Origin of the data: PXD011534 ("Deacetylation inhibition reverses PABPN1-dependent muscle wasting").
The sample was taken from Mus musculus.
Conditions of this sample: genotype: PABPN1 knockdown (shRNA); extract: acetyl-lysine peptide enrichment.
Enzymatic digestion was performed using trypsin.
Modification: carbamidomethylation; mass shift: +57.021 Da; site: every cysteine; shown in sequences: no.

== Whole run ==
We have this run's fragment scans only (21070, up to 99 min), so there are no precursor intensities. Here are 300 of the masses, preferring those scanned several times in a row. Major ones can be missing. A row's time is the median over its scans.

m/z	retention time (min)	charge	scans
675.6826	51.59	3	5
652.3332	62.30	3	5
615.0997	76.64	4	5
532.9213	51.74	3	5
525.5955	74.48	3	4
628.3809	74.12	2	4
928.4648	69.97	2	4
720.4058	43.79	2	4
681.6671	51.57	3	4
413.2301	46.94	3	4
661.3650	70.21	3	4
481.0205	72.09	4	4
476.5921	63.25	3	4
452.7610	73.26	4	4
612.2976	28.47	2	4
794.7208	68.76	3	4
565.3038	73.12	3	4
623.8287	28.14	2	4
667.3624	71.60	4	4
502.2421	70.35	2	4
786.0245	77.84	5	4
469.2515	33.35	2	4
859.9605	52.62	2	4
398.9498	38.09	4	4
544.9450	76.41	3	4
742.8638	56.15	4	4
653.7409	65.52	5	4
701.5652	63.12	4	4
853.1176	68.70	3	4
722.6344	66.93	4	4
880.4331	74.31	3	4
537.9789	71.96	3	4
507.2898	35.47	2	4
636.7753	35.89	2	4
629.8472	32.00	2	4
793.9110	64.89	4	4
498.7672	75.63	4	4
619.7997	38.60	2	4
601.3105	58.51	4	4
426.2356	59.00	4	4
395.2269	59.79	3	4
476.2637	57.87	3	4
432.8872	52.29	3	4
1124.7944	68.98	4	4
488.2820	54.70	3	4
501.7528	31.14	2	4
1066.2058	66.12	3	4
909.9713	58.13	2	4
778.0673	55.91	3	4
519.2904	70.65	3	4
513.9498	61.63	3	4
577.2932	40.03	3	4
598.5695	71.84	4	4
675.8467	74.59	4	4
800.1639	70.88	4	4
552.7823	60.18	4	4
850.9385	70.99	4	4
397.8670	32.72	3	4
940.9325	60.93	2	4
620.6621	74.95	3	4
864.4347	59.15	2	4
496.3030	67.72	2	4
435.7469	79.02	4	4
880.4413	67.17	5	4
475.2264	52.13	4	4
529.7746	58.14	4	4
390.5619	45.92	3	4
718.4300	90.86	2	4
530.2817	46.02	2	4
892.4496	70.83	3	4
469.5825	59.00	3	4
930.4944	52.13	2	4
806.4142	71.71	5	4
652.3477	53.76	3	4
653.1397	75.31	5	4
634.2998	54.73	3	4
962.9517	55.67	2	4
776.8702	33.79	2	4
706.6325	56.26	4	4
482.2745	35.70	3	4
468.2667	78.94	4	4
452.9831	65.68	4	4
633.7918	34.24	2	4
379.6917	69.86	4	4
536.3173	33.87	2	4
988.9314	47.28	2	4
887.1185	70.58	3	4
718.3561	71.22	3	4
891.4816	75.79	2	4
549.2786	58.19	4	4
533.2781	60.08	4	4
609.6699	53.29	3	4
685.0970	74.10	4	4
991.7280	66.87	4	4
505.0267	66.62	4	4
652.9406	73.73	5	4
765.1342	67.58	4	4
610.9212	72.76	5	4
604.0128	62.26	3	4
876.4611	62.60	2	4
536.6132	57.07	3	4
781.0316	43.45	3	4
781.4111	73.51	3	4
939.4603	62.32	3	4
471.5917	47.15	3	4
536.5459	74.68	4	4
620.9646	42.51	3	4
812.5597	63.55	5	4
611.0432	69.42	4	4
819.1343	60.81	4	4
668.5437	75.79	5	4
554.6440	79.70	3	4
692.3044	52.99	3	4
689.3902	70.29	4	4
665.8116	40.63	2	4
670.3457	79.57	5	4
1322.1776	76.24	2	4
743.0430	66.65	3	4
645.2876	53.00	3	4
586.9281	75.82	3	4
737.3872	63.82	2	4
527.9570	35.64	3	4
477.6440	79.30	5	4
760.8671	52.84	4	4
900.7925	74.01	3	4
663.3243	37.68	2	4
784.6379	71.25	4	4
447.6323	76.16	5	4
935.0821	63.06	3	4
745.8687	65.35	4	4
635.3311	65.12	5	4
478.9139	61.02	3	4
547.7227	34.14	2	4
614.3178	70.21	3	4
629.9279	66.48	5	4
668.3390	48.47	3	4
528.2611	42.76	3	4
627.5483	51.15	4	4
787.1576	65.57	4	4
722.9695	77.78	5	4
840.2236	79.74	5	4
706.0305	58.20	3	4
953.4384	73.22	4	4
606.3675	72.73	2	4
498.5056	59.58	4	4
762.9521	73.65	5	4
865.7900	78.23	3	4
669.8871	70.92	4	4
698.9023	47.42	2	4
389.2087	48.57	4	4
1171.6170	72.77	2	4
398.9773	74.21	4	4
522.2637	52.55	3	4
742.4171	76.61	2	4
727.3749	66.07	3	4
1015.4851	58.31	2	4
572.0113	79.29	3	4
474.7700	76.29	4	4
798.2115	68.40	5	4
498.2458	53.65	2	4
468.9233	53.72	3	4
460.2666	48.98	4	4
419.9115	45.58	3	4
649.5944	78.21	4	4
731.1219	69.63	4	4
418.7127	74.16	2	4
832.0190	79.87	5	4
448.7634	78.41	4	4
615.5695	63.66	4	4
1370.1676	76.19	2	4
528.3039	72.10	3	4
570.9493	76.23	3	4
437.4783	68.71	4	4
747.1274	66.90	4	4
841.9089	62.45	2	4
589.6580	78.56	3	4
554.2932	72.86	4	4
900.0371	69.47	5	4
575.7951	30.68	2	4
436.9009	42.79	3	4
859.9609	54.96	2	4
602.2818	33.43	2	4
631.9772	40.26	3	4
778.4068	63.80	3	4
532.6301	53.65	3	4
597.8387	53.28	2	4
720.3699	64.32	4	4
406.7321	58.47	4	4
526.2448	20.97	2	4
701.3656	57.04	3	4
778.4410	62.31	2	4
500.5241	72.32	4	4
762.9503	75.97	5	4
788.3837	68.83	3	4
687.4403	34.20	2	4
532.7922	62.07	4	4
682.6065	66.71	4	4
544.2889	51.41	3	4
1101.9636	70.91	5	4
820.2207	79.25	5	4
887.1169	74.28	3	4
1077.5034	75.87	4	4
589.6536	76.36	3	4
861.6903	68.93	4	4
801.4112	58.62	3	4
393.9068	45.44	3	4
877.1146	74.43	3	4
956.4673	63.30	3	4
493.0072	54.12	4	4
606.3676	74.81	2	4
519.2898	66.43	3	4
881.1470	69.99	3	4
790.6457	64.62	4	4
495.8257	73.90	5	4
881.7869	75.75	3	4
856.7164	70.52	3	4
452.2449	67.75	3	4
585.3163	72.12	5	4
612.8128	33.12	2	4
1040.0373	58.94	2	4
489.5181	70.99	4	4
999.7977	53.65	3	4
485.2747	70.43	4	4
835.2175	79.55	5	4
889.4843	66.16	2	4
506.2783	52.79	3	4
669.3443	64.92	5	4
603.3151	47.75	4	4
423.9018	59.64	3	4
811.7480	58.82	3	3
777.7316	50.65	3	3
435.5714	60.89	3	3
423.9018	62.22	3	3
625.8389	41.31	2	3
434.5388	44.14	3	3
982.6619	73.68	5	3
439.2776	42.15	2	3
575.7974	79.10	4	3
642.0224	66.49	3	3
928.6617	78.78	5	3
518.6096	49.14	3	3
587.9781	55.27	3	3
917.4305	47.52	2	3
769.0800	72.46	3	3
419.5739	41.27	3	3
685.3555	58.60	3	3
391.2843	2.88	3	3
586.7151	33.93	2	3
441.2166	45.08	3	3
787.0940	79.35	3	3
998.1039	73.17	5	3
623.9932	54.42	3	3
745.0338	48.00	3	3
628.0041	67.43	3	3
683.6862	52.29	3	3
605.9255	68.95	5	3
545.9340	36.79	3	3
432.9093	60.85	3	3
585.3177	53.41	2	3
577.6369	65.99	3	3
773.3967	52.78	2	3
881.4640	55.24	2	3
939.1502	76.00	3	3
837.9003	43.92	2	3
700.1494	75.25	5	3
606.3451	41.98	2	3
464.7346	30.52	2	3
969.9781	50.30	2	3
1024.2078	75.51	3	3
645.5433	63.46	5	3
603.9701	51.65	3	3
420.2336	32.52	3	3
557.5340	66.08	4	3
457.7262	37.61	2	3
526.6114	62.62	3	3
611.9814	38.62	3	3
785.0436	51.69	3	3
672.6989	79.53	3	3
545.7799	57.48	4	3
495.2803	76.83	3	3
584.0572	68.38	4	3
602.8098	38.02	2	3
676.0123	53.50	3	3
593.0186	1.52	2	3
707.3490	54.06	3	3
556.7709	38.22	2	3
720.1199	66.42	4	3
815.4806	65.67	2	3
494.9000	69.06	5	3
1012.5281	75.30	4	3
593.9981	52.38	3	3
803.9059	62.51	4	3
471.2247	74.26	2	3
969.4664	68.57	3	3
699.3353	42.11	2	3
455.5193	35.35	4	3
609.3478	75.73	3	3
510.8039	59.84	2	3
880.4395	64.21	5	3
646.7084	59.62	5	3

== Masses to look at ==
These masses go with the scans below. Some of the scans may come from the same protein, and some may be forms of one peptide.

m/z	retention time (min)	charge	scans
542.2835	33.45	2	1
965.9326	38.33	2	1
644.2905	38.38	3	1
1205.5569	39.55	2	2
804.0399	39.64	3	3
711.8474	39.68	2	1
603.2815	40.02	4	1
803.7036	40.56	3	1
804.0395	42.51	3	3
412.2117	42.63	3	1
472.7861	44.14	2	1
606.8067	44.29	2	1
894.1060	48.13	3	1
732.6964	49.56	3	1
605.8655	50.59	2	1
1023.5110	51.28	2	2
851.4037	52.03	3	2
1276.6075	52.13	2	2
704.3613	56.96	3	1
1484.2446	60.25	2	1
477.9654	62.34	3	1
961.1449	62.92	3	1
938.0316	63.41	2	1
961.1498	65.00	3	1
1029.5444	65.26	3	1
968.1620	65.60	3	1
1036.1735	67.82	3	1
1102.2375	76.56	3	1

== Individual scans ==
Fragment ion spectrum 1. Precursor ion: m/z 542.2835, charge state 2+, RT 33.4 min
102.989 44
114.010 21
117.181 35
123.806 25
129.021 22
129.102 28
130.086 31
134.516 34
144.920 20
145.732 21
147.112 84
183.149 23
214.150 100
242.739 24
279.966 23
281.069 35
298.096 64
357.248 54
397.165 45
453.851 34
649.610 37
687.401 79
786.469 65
Fragment matches:
- 129.102: y1-H2O
- 130.086: y1-NH3
- 147.112: y1
- 298.096: b2
- 357.248: y3
- 397.165: b3
- 687.401: y7
- 786.469: y8
Likeliest peptide: CHVTGTAPIK
Est. probability: 90%

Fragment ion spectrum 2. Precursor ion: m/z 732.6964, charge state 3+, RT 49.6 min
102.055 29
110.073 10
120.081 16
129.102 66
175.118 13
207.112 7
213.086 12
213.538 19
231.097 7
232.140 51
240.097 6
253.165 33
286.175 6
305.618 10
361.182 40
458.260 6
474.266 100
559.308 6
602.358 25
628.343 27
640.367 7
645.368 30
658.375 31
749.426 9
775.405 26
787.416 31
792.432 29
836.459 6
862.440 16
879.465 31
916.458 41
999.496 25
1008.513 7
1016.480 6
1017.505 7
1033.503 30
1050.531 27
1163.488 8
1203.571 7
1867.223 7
Fragment matches:
- 102.055: immonium E
- 120.081: immonium F
- 175.118: y1
- 213.086: internal ET-H2O
- 231.097: internal ET
- 232.140: y2
- 361.182: y3
- 458.260: b4
- 474.266: y4
- 559.308: b5
- 628.343: y5-NH3
- 640.367: b6-H2O
- 645.368: y5
- 658.375: b6
- 775.405: y6-NH3
- 787.416: b7
- 792.432: y6
- 862.440: y7-NH3
- 879.465: y7
- 916.458: b8
- 999.496: b9-H2O
- 1017.505: b9
- 1033.503: y9-NH3
- 1050.531: y9
- 1203.571: b11
Likeliest peptide: KLSETVEETEGNSFK[+43.0058]LEGR
Est. probability: 90%

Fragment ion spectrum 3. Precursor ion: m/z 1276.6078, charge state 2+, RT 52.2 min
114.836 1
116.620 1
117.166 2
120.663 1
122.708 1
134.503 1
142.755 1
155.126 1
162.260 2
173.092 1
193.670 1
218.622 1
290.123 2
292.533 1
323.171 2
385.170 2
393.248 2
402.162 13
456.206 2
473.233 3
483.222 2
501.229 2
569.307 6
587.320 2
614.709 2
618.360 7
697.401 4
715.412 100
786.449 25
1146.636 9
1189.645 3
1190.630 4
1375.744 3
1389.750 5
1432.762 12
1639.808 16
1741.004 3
Fragment matches:
- 173.092: b2
- 323.171: internal PPQ
- 393.248: y3
- 402.162: b4
- 473.233: a5
- 483.222: b5-H2O
- 501.229: b5
- 569.307: internal PPQFV
- 618.360: y5
- 715.412: y6
- 786.449: y7
- 1189.645: y10
- 1375.744: y12
- 1432.762: y13
Likeliest peptide: ATNDVGSDTCVGSVTMK[+43.0058]APPQFVK
Est. probability: 40%

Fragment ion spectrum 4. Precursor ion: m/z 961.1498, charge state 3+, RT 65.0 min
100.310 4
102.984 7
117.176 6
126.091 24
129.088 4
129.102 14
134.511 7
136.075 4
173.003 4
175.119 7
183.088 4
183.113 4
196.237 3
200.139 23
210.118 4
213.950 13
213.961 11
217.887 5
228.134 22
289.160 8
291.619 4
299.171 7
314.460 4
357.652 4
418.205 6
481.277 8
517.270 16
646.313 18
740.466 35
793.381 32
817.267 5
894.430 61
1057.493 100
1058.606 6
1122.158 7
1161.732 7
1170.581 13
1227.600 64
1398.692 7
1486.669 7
Fragment matches:
- 126.091: immonium K(ac)-NH3
- 136.075: immonium Y
- 175.119: y1
- 200.139: a2
- 228.134: b2
- 289.160: y2
- 299.171: b3
- 418.205: y3
- 481.277: b5-H2O
- 517.270: y4
- 646.313: y5
- 740.466: b7
- 793.381: y6
- 894.430: y7
- 1057.493: y8
- 1170.581: y9
- 1227.600: y10
Likeliest peptide: NLASLKIPSAEMNDK[+42.0106]GLYTFEVENR
Est. probability: 98%

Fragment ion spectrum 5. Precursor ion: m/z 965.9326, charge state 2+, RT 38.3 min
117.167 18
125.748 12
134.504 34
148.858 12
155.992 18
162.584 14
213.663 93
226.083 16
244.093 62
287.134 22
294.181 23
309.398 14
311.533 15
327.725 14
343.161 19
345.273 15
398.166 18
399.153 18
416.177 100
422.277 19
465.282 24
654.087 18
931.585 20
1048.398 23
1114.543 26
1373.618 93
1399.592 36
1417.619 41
Fragment matches:
- 287.134: b3
- 294.181: y2
- 343.161: internal NEV
- 398.166: b4-H2O
- 399.153: b4-NH3
- 416.177: b4
Likeliest peptide: ATNEVGSDTCACTVK[+42.0106]FK via the M+1 peak
Est. probability: 55%
Alternative assignments: ATNEVGSDTCACTVKFK[+42.0106] via the M+1 peak [5%]

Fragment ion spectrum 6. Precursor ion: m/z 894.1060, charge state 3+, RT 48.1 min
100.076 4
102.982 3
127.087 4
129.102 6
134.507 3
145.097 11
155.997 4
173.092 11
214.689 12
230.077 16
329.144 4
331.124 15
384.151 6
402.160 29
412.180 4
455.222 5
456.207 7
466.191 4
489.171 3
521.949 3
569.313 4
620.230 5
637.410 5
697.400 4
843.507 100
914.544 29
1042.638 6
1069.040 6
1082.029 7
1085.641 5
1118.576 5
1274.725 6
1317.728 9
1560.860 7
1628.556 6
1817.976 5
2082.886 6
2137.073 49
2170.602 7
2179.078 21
Fragment matches:
- 129.102: y1-H2O
- 145.097: a2
- 173.092: b2
- 230.077: internal ND
- 329.144: internal NDV
- 331.124: internal TND
- 384.151: b4-H2O
- 402.160: b4
- 697.400: internal PPQFVK
- 843.507: y7
- 914.544: y8
- 1082.029: y20-NH3++
- 1085.641: y9
- 1317.728: y11
- 1560.860: y14
Likeliest peptide: ATNDVGSDTCVGSVTMK[+43.0058]APPQFVKK
Est. probability: 30%

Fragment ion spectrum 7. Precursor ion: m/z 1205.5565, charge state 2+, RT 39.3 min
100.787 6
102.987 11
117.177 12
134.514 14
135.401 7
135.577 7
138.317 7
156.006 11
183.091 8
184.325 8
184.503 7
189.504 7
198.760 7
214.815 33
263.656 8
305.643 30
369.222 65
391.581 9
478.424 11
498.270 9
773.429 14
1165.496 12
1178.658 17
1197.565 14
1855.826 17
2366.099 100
Fragment matches:
- 369.222: y3
- 498.270: y4
- 773.429: y6
Likeliest peptide: ATNEVGSDTCACTVK[+42.0106]FKEPPR via the M+1 peak
Est. probability: 50%
Alternative assignments: ATN[+0.9840]EVGSDTCACTVK[+42.0106]FKEPPR [5%]

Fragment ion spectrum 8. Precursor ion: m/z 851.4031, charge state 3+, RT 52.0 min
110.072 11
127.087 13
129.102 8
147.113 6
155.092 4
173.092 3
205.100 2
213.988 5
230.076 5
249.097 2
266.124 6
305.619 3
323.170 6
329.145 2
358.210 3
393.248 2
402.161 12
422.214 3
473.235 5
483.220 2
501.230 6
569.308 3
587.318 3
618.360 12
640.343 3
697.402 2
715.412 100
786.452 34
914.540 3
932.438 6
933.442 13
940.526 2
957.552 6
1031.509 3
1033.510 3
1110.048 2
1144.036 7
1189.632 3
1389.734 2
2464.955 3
Fragment matches:
- 129.102: y1-H2O
- 147.113: y1
- 173.092: b2
- 230.076: internal ND
- 323.170: internal PPQ
- 329.145: internal NDV
- 358.210: y6++
- 393.248: y3
- 402.161: b4
- 473.235: a5
- 483.220: b5-H2O
- 501.230: b5
- 569.308: internal PPQFV
- 618.360: y5
- 715.412: y6
- 786.452: y7
Likeliest peptide: ATNDVGSDTCVGSVTMK[+42.0106]APPQFVK via the M+1 peak
Est. probability: 90%

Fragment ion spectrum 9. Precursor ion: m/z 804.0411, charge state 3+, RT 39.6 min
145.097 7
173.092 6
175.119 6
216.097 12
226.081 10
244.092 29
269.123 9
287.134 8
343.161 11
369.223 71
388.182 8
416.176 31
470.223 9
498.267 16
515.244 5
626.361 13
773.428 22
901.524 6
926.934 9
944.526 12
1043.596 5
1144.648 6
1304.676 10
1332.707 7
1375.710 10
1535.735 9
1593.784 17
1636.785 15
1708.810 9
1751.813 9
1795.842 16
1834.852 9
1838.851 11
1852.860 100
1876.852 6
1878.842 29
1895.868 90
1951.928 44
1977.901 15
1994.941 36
Fragment matches:
- 145.097: a2
- 173.092: b2
- 175.119: y1
- 216.097: internal TN
- 226.081: internal NE-H2O
- 244.092: internal NE
- 269.123: b3-H2O
- 287.134: b3
- 343.161: internal NEV
- 369.223: y3
- 388.182: a4
- 416.176: b4
- 498.267: y4
- 515.244: b5
- 626.361: y5
- 773.428: y6
- 944.526: y7
- 1043.596: y8
- 1144.648: y9
- 1304.676: y10
- 1375.710: y11
- 1535.735: y12
- 1636.785: y13
- 1751.813: y14
- 1838.851: y15
- 1878.842: y16-NH3
- 1895.868: y16
- 1977.901: y17-NH3
- 1994.941: y17
Likeliest peptide: ATNEVGSDTCACTVK[+43.0058]FKEPPR
Est. probability: 90%

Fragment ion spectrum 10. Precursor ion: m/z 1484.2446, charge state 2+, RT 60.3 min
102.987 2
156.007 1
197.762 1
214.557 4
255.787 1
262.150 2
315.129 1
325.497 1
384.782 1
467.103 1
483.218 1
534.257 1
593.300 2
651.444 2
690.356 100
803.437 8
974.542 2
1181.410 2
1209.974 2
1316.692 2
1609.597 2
Fragment matches:
- 262.150: y2
- 315.129: b3
- 483.218: b5-H2O
- 593.300: y5
- 690.356: y6
- 803.437: y7
Likeliest peptide: AENSVGEVSSSTFLTVQEQK[+42.0106]LPPSFSR via the M+1 peak
Est. probability: 60%

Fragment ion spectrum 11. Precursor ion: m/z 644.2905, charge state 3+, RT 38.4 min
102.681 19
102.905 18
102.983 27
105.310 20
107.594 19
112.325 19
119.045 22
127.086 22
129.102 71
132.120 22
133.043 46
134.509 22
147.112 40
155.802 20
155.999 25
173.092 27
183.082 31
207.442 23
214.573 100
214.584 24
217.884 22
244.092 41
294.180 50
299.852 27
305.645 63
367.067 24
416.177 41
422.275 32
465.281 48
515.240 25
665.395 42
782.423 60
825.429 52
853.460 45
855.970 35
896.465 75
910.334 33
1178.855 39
Against scan 9, this peptide measures about 479.25 Da lighter. Recurring here: scan 9's b2, b4 and b5. Shifted by that mass: that scan's y5 to 147.112 (y1 here), y6 to 294.180 (y2 here), y7 to 465.281 (y3 here), y9 to 665.395 (y5 here), y10 to 825.429 (y6 here).
Fragment matches:
- 129.102: y1-H2O
- 133.043: immonium C(cam)
- 147.112: y1
- 173.092: b2
- 294.180: y2
- 416.177: b4
- 465.281: y3
- 515.240: b5
- 665.395: y5
- 825.429: y6
- 896.465: y7
Likeliest peptide: ATNEVGSDTCACTVK[+43.0058]FK
Est. probability: 90%

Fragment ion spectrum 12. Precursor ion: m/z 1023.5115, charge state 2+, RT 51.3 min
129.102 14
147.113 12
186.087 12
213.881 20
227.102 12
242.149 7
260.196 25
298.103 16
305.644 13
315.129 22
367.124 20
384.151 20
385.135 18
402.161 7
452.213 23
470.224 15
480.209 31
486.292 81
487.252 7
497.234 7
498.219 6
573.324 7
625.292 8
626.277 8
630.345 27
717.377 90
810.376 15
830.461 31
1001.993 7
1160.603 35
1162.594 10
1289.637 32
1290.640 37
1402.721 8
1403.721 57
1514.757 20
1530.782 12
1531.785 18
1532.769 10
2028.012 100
Fragment matches:
- 129.102: y1-H2O
- 147.113: y1
- 186.087: b2
- 227.102: internal PE
- 242.149: internal IQ
- 260.196: y2
- 298.103: b3-NH3
- 315.129: b3
- 384.151: b4-H2O
- 385.135: b4-NH3
- 402.161: b4
- 486.292: y4
- 497.234: b5-H2O
- 498.219: b5-NH3
- 573.324: y5
- 625.292: b6-H2O
- 626.277: b6-NH3
- 630.345: y6
- 717.377: y7
- 830.461: y8
- 1160.603: y10
- 1289.637: y11
- 1290.640: y11 isotope
- 1402.721: y12
- 1403.721: y12 isotope
- 1530.782: y13
- 1531.785: y13 isotope
Likeliest peptide: QGESIQLECK[+42.0106]ISGSPEIK via the M+1 peak
Est. probability: 99%

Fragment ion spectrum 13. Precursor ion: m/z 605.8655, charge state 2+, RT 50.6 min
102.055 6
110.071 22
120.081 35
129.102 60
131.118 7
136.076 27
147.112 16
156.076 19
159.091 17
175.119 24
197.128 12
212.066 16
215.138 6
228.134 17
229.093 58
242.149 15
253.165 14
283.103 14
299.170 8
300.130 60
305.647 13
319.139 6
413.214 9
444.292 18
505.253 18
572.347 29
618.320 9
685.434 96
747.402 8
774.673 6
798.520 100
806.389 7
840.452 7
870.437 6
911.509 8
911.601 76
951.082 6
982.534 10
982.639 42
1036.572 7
Fragment matches:
- 175.119: y1
- 212.066: b2-NH3
- 228.134: internal QV
- 229.093: b2
- 242.149: internal LQ
- 283.103: b3-NH3
- 299.170: internal NAL
- 300.130: b3
- 413.214: b4
- 444.292: y3
- 572.347: y4
- 685.434: y5
- 798.520: y6
- 911.601: y7
- 982.639: y8
Likeliest peptide: NNALLLQVK[+42.0106]R
Est. probability: 99%

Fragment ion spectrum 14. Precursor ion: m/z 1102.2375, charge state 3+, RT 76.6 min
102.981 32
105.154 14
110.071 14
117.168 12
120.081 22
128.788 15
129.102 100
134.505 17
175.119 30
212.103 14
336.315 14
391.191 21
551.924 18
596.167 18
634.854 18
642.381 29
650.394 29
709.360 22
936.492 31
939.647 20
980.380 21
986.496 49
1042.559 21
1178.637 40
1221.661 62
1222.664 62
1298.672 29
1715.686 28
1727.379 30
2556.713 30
Fragment matches:
- 120.081: immonium F
- 175.119: y1
- 391.191: y3
- 709.360: y5
- 936.492: y7
- 1221.661: y10
- 1222.664: y10 isotope
- 1298.672: b24++
Likeliest peptide: DGKPLKDSPNIQTSFLDNIATLNIFK[+43.0058]TDR
Est. probability: 40%

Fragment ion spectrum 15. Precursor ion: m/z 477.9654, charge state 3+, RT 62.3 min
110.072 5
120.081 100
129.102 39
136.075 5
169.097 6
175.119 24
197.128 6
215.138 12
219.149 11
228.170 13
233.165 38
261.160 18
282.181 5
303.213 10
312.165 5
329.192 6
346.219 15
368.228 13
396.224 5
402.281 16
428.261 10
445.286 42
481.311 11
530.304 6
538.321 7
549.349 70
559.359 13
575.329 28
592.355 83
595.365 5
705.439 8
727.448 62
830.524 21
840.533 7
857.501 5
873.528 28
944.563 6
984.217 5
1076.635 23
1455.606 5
Fragment matches:
- 120.081: immonium F
- 169.097: internal AP
- 175.119: y1
- 228.170: internal VK
- 233.165: a2
- 261.160: b2
- 282.181: internal PAI
- 329.192: y2-NH3
- 346.219: y2
- 368.228: internal KAPA
- 428.261: y3-NH3
- 445.286: y3
- 559.359: b5
- 575.329: y4-NH3
- 592.355: y4
- 705.439: y5
- 727.448: b7
- 840.533: b8
- 873.528: y7
- 944.563: y8
Likeliest peptide: LFVKAPAIFVK[+43.0058]R
Est. probability: 90%

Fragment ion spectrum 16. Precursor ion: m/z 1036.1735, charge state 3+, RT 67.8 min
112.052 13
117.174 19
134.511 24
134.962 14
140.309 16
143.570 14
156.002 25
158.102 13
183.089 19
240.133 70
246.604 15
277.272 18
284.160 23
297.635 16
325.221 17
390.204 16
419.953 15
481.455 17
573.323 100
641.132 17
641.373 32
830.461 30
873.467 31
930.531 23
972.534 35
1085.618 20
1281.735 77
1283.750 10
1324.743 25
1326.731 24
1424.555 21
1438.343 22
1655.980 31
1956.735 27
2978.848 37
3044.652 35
Fragment matches:
- 240.133: internal PAA
- 573.323: y5
- 873.467: y7
- 972.534: y8
- 1085.618: y9
- 1324.743: y12
- 1424.555: b13-NH3
Likeliest peptide: NDAGMQECYATLSVLEPAAIVEK[+43.0058]PESIK
Est. probability: 35%

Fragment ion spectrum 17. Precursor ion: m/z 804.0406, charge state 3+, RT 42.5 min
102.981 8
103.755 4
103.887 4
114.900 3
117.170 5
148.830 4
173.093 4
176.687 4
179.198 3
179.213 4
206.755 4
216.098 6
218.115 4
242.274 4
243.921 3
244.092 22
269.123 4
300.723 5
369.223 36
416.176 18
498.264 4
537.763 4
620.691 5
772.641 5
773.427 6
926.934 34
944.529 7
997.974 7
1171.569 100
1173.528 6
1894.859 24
Fragment matches:
- 173.093: b2
- 269.123: b3-H2O
- 369.223: y3
- 416.176: b4
- 498.264: y4
- 773.427: y6
- 1894.859: y16
Likeliest peptide: ATNEVGSDTCACTVK[+42.0106]FKEPPR via the M+1 peak
Est. probability: 85%
Alternative assignments: ATNEVGSDTCACTVKFK[+42.0106]EPPR via the M+1 peak [5%]

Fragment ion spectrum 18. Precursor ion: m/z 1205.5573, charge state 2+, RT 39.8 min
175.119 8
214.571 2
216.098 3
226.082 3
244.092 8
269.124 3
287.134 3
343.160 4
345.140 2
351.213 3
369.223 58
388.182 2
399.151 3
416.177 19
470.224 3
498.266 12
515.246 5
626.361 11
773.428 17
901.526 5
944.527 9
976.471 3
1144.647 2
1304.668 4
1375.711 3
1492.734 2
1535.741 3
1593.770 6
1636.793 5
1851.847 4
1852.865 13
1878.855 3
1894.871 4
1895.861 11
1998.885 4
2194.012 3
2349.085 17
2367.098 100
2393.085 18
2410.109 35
Same neutral mass as scan 9, in a different charge state and at about the same time. Shared peaks include scan 9's y6, y7, y9, y10, y11, y12, y13 and y16.
Fragment matches:
- 175.119: y1
- 216.098: internal TN
- 226.082: internal NE-H2O
- 244.092: internal NE
- 269.124: b3-H2O
- 287.134: b3
- 343.160: internal NEV
- 345.140: internal TNE
- 351.213: y3-H2O
- 369.223: y3
- 388.182: a4
- 399.151: b4-NH3
- 416.177: b4
- 498.266: y4
- 515.246: b5
- 626.361: y5
- 773.428: y6
- 944.527: y7
- 1144.647: y9
- 1304.668: y10
- 1375.711: y11
- 1535.741: y12
- 1636.793: y13
- 1878.855: y16-NH3
- 1895.861: y16
- 2410.109: p
Likeliest peptide: ATNEVGSDTCACTVK[+43.0058]FKEPPR
Est. probability: 90%

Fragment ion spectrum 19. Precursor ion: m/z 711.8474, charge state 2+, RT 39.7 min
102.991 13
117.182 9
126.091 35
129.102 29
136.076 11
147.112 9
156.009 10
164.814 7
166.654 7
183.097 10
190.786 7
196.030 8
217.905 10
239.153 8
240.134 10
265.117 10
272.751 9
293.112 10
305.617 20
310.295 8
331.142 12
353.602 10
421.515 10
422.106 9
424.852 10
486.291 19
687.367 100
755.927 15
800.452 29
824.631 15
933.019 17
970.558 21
Fragment matches:
- 126.091: immonium K(ac)-NH3
- 129.102: y1-H2O
- 136.076: immonium Y
- 147.112: y1
- 265.117: a2
- 293.112: b2
- 331.142: internal CK[+42.0106]
- 486.291: y4
- 687.367: y7
- 800.452: y8
- 970.558: y9
Likeliest peptide: YECK[+42.0106]IGGSPEIK
Est. probability: 99%

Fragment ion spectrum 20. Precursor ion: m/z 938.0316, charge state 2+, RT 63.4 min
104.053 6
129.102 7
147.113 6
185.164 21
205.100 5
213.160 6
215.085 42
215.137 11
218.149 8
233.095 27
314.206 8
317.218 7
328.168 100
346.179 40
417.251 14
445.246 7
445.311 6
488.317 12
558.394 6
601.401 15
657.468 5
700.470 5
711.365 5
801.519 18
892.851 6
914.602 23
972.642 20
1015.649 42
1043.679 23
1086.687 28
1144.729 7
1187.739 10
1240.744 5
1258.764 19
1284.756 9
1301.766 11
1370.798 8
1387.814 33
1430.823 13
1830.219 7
Fragment matches:
- 104.053: immonium M
- 129.102: y1-H2O
- 147.113: y1
- 185.164: internal LV-CO
- 205.100: a2
- 213.160: internal LV
- 215.085: b2-H2O
- 215.137: internal TL
- 218.149: y2
- 233.095: b2
- 314.206: internal TLV
- 317.218: y3
- 328.168: b3-H2O
- 346.179: b3
- 417.251: a4
- 445.246: b4
- 488.317: y4
- 601.401: y5
- 700.470: y6
- 801.519: y7
- 914.602: y8
- 1015.649: y9
- 1086.687: y10
- 1187.739: y11
- 1284.756: y12-NH3
- 1301.766: y12
- 1430.823: y13
Likeliest peptide: MTLVENTATLTVLK[+43.0058]VAK
Est. probability: 90%

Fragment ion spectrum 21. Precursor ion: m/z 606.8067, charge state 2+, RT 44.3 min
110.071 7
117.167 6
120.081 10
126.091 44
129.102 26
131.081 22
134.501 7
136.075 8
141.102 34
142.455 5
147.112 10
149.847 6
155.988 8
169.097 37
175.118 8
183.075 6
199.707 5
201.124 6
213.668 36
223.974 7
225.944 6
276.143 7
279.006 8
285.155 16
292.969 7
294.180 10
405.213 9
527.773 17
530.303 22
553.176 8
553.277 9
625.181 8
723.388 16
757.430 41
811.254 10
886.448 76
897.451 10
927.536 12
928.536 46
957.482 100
Fragment matches:
- 120.081: immonium F
- 126.091: immonium K(ac)-NH3
- 129.102: y1-H2O
- 131.081: a2
- 136.075: immonium Y
- 147.112: y1
- 294.180: y2
- 405.213: y3-NH3
- 527.773: y8++
- 553.277: y4
- 723.388: y5
- 886.448: y6
- 957.482: y7
Likeliest peptide: SAPAYK[+42.0106]MQFK
Est. probability: 99%

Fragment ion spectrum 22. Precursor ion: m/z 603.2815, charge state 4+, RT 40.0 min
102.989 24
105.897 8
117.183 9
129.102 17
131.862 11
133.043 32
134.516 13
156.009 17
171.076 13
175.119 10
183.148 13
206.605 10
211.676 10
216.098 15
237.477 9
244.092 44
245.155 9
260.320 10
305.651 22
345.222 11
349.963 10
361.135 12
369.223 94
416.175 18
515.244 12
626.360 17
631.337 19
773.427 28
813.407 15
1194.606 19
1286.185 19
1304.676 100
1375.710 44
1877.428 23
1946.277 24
Fragment matches:
- 133.043: immonium C(cam)
- 175.119: y1
- 361.135: internal GSDT
- 369.223: y3
- 416.175: b4
- 515.244: b5
- 626.360: y5
- 773.427: y6
Likeliest peptide: ATNEVGSDTCACTVK[+42.0106]FKEPPR via the M+1 peak
Est. probability: 90%

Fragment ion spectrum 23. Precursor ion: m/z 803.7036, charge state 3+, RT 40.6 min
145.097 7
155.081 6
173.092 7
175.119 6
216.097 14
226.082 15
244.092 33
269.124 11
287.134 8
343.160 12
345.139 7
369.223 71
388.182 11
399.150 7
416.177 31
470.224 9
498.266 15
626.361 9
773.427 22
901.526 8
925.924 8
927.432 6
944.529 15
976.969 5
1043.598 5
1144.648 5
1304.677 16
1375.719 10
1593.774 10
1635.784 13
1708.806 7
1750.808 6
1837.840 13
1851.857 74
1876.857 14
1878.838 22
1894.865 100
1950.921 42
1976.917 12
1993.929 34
Relative to scan 18, this peptide measures about 1.01 Da lighter. Shared peaks include that scan's b3, b4, y1, y3, y4, y5 and y6. Shifted by that mass: that scan's y13 to 1635.784, y16 to 1894.865.
Fragment matches:
- 145.097: a2
- 155.081: b2-H2O
- 173.092: b2
- 175.119: y1
- 216.097: internal TN
- 226.082: internal NE-H2O
- 244.092: internal NE
- 269.124: b3-H2O
- 287.134: b3
- 343.160: internal NEV
- 345.139: internal TNE
- 369.223: y3
- 388.182: a4
- 399.150: b4-NH3
- 416.177: b4
- 498.266: y4
- 626.361: y5
- 773.427: y6
- 1635.784: y13
- 1750.808: y14
- 1837.840: y15
- 1876.857: y16-H2O
- 1894.865: y16
- 1976.917: y17-NH3
- 1993.929: y17
Likeliest peptide: ATNEVGSDTCACTVK[+42.0106]FKEPPR
Est. probability: 90%

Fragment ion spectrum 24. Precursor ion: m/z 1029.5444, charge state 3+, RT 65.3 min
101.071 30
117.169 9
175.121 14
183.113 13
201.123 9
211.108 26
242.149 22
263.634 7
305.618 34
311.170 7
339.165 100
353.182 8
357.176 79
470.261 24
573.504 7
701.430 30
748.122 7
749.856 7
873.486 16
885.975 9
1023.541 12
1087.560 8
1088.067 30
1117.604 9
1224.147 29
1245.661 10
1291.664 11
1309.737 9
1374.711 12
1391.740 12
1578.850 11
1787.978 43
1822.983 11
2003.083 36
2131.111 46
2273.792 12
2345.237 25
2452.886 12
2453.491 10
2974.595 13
Fragment matches:
- 101.071: immonium Q
- 175.121: y1
- 201.123: a2
- 211.108: b2-H2O
- 242.149: internal QL
- 339.165: b3-H2O
- 357.176: b3
- 470.261: b4
- 701.430: y6
- 885.975: y15-NH3++
- 1023.541: p-H2O+++
- 1087.560: y19++
- 1117.604: y9-NH3
- 1374.711: y11-NH3
- 1391.740: y11
- 1787.978: y15
Likeliest peptide: EVQLQTTIEGAEPISVAWFK[+43.0058]DKGEIVR
Est. probability: 35%

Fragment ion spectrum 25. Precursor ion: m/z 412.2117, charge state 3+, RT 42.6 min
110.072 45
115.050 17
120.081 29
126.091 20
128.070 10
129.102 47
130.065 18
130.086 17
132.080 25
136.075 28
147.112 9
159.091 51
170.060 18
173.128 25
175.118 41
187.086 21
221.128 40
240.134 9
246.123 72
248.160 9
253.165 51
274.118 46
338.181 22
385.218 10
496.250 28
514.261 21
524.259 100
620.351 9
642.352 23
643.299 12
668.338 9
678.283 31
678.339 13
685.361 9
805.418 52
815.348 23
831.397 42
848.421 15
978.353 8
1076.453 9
Fragment matches:
- 110.072: immonium H
- 126.091: immonium K(ac)-NH3
- 129.102: y1-H2O
- 130.086: y1-NH3
- 136.075: immonium Y
- 147.112: y1
- 159.091: immonium W
- 173.128: a2
- 248.160: y2
- 385.218: y3
- 496.250: y4-H2O
- 514.261: y4
- 831.397: b6-H2O
Likeliest peptide: ISWYK[+42.0106]EHTK via the M+1 peak
Est. probability: 80%
Alternative assignments: [+42.0106]-ISWYKEHTK via the M+1 peak [20%]

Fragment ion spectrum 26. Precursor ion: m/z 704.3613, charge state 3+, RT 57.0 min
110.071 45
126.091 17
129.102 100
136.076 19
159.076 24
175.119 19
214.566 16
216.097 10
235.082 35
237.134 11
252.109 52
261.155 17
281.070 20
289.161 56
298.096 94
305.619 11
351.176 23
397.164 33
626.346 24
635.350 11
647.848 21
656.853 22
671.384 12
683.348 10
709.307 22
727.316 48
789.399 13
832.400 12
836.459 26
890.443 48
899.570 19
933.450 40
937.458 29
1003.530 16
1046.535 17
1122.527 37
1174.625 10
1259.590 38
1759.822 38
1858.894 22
Relative to scan 1, this peptide measures about 1027.51 Da heavier. The peaks in common include scan 1's b2 and b3. Moved by the same mass: that scan's y1 to 1174.625 (y9 here).
Fragment matches:
- 110.071: immonium H
- 175.119: y1
- 289.161: y2
- 298.096: b2
- 397.164: b3
- 635.350: y10-H2O++
- 709.307: b7-H2O
- 727.316: b7
- 789.399: y6
- 890.443: y7
- 937.458: b9
- 1003.530: y8
- 1174.625: y9
Likeliest peptide: CHVTGTAPIK[+43.0058]ITWAKDNR
Est. probability: 60%
Alternative assignments: CHVTGTAPIKITWAK[+43.0058]DNR [30%]

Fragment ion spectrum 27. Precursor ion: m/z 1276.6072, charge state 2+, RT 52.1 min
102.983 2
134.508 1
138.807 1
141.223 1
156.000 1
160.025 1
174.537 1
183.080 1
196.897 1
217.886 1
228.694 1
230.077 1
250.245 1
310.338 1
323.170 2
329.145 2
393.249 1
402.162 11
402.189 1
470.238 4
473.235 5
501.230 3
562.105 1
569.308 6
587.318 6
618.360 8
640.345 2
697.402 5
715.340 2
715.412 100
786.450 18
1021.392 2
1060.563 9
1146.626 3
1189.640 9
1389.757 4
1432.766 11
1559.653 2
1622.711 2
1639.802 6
Fragment matches:
- 230.077: internal ND
- 323.170: internal PPQ
- 329.145: internal NDV
- 393.249: y3
- 402.162: b4
- 470.238: internal PPQF
- 473.235: a5
- 501.230: b5
- 569.308: internal PPQFV
- 618.360: y5
- 715.412: y6
- 786.450: y7
- 1021.392: b10
Likeliest peptide: ATNDVGSDTCVGSVTMK[+42.0106]APPQFVK via the M+1 peak
Est. probability: 90%

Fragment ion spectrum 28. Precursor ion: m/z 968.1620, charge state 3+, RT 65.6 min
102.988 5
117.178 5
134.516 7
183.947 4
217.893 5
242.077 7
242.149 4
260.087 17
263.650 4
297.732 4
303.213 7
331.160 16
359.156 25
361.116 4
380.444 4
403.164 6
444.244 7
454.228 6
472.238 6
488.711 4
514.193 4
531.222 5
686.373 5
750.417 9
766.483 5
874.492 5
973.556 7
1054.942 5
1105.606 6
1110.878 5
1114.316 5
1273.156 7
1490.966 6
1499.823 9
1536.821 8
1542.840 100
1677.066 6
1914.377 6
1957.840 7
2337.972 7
Fragment matches:
- 242.077: b3-H2O
- 242.149: internal LQ
- 260.087: b3
- 303.213: y2
- 331.160: a4
- 359.156: b4
- 403.164: internal CEI
- 444.244: a5
- 454.228: b5-H2O
- 472.238: b5
- 531.222: internal LQCE
- 874.492: y6
- 973.556: y7
- 1542.840: y12
Likeliest peptide: GSDVILQCEISGTPPFEVVWVK[+43.0058]DRK
Est. probability: 35%

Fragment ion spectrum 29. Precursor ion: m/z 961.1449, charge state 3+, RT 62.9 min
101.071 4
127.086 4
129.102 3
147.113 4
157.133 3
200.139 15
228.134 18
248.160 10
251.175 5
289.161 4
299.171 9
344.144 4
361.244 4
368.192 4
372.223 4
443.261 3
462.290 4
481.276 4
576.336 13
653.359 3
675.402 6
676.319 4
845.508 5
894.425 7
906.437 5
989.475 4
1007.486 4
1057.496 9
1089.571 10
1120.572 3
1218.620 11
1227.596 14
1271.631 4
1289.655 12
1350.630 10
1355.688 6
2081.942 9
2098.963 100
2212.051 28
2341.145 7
The same precursor as scan 4, but 2 min earlier. A modification may sit on another residue here, which would move the fragments between the two sites. Shared peaks include that scan's b2, b3, y2, y7, y8 and y10.
Fragment matches:
- 200.139: a2
- 228.134: b2
- 289.161: y2
- 299.171: b3
- 368.192: b4-H2O
- 481.276: b5-H2O
- 894.425: y7
- 1057.496: y8
- 1227.596: y10
- 1355.688: y11
- 2081.942: y18-H2O
Likeliest peptide: NLASLK[+42.0106]IPSAEMNDKGLYTFEVENR
Est. probability: 85%

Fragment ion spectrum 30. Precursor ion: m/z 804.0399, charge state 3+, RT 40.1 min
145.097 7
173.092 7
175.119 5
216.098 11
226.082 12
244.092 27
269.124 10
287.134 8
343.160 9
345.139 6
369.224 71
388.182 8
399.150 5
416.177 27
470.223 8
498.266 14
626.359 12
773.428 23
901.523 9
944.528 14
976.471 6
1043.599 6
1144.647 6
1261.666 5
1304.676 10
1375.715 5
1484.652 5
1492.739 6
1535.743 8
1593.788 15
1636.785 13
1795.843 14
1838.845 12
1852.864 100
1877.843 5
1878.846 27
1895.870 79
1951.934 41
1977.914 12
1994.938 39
Same neutral mass as scan 18, in a different charge state and at about the same time. The peaks in common include that scan's y6, y7, y9, y10, y11, y12, y13 and y16.
Fragment matches:
- 145.097: a2
- 173.092: b2
- 175.119: y1
- 216.098: internal TN
- 226.082: internal NE-H2O
- 244.092: internal NE
- 269.124: b3-H2O
- 287.134: b3
- 343.160: internal NEV
- 345.139: internal TNE
- 369.224: y3
- 388.182: a4
- 399.150: b4-NH3
- 416.177: b4
- 498.266: y4
- 626.359: y5
- 773.428: y6
- 944.528: y7
- 1043.599: y8
- 1144.647: y9
- 1304.676: y10
- 1375.715: y11
- 1535.743: y12
- 1636.785: y13
- 1838.845: y15
- 1877.843: y16-H2O
- 1878.846: y16-NH3
- 1895.870: y16
- 1977.914: y17-NH3
- 1994.938: y17
Likeliest peptide: ATNEVGSDTCACTVK[+43.0058]FKEPPR
Est. probability: 90%

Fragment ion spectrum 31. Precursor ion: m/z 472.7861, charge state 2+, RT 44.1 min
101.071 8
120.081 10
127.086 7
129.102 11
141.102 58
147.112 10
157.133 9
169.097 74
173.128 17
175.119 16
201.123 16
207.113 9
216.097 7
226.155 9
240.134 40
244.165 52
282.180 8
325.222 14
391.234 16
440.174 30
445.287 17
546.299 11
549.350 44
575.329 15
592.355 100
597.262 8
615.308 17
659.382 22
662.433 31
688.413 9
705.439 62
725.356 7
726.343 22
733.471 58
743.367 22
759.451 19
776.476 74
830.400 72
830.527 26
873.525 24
Compared with scan 15, this peptide measures about 487.32 Da lighter. Shared peaks include that scan's y1, y3, y4, y5 and y7. Moved by the same mass: scan 15's b7 to 240.134 (b3 here).
Fragment matches:
- 120.081: immonium F
- 141.102: a2
- 169.097: b2
- 175.119: y1
- 240.134: b3
- 282.180: internal PAI
- 445.287: y3
- 575.329: y4-NH3
- 592.355: y4
- 688.413: y5-NH3
- 705.439: y5
- 759.451: y6-NH3
- 776.476: y6
- 873.525: y7
Likeliest peptide: APAIFVK[+43.0058]R
Est. probability: 90%

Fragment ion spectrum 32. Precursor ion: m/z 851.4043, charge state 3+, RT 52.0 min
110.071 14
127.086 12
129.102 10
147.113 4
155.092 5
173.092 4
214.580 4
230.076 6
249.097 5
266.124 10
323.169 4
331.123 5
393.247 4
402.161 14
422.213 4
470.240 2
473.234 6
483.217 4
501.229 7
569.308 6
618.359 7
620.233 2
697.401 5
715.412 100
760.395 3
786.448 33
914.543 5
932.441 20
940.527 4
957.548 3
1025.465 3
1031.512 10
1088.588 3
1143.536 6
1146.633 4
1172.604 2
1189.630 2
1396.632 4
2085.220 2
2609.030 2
Fragment matches:
- 129.102: y1-H2O
- 147.113: y1
- 173.092: b2
- 230.076: internal ND
- 323.169: internal PPQ
- 331.123: internal TND
- 393.247: y3
- 402.161: b4
- 470.240: internal PPQF
- 473.234: a5
- 483.217: b5-H2O
- 501.229: b5
- 569.308: internal PPQFV
- 618.359: y5
- 715.412: y6
- 786.448: y7
- 940.527: y8-NH3
- 957.548: y8
- 1088.588: y9
- 1172.604: y10-NH3
- 1189.630: y10
Likeliest peptide: ATNDVGSDTCVGSVTMK[+43.0058]APPQFVK
Est. probability: 40%

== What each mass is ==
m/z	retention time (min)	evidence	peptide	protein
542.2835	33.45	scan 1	CHVTGTAPIK	Ttn
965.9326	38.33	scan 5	ATNEVGSDTCACTVK[+42.0106]FK via the M+1 peak (uncertain)	Ttn, if the peptide is right
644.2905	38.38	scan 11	ATNEVGSDTCACTVK[+43.0058]FK	Ttn
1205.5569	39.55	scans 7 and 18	ATNEVGSDTCACTVK[+43.0058]FKEPPR	Ttn
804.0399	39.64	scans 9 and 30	ATNEVGSDTCACTVK[+43.0058]FKEPPR	Ttn
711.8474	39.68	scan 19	YECK[+42.0106]IGGSPEIK	Ttn
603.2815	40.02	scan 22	ATNEVGSDTCACTVK[+42.0106]FKEPPR via the M+1 peak	Ttn
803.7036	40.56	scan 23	ATNEVGSDTCACTVK[+42.0106]FKEPPR	Ttn
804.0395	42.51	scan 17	ATNEVGSDTCACTVK[+42.0106]FKEPPR via the M+1 peak (site uncertain)	Ttn
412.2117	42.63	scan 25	ISWYK[+42.0106]EHTK via the M+1 peak (site uncertain)	Ttn
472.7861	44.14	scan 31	APAIFVK[+43.0058]R	Ttn
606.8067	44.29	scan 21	SAPAYK[+42.0106]MQFK	Ttn
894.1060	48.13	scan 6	ATNDVGSDTCVGSVTMK[+43.0058]APPQFVKK (only a guess)	Ttn, if the peptide is right
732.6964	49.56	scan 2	KLSETVEETEGNSFK[+43.0058]LEGR	Ttn
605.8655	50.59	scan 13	NNALLLQVK[+42.0106]R	Ttn
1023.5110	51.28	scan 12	QGESIQLECK[+42.0106]ISGSPEIK via the M+1 peak	Ttn
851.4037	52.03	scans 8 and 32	ATNDVGSDTCVGSVTMK[+42.0106]APPQFVK via the M+1 peak	Ttn
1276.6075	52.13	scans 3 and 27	ATNDVGSDTCVGSVTMK[+42.0106]APPQFVK via the M+1 peak	Ttn
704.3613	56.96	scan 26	CHVTGTAPIK[+43.0058]ITWAKDNR (site uncertain)	Ttn
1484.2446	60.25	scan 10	AENSVGEVSSSTFLTVQEQK[+42.0106]LPPSFSR via the M+1 peak (uncertain)	Ttn, if the peptide is right
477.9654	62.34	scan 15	LFVKAPAIFVK[+43.0058]R	Ttn
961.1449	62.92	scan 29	NLASLK[+42.0106]IPSAEMNDKGLYTFEVENR	Ttn
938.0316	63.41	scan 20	MTLVENTATLTVLK[+43.0058]VAK	Ttn
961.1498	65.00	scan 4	NLASLKIPSAEMNDK[+42.0106]GLYTFEVENR	Ttn
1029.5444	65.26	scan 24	EVQLQTTIEGAEPISVAWFK[+43.0058]DKGEIVR (only a guess)	Ttn, if the peptide is right
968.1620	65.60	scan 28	GSDVILQCEISGTPPFEVVWVK[+43.0058]DRK (only a guess)	Ttn, if the peptide is right
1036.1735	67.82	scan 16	NDAGMQECYATLSVLEPAAIVEK[+43.0058]PESIK (only a guess)	Ttn, if the peptide is right
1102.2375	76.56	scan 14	DGKPLKDSPNIQTSFLDNIATLNIFK[+43.0058]TDR (only a guess)	Ttn, if the peptide is right

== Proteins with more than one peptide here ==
- Scans 1, 2, 4, 8, 9, 11, 12, 13, 15, 17, 18, 19, 20, 21, 22, 23, 25, 26, 27, 29, 30 and 31: 15 peptides of Titin (Ttn, A2ASS6). These scans cover residues 7266-7283, 7420-7440, 7586-7610, 7939-7947, 7950-7959, 8121-8138, 8148-8164, 8213-8224, 8361-8384, 8750-8761, 9142-9160 and 9190-9199 of its 35213 residues. Scans 3, 5, 6, 7, 10, 14, 16, 24, 28 and 32 may belong here too.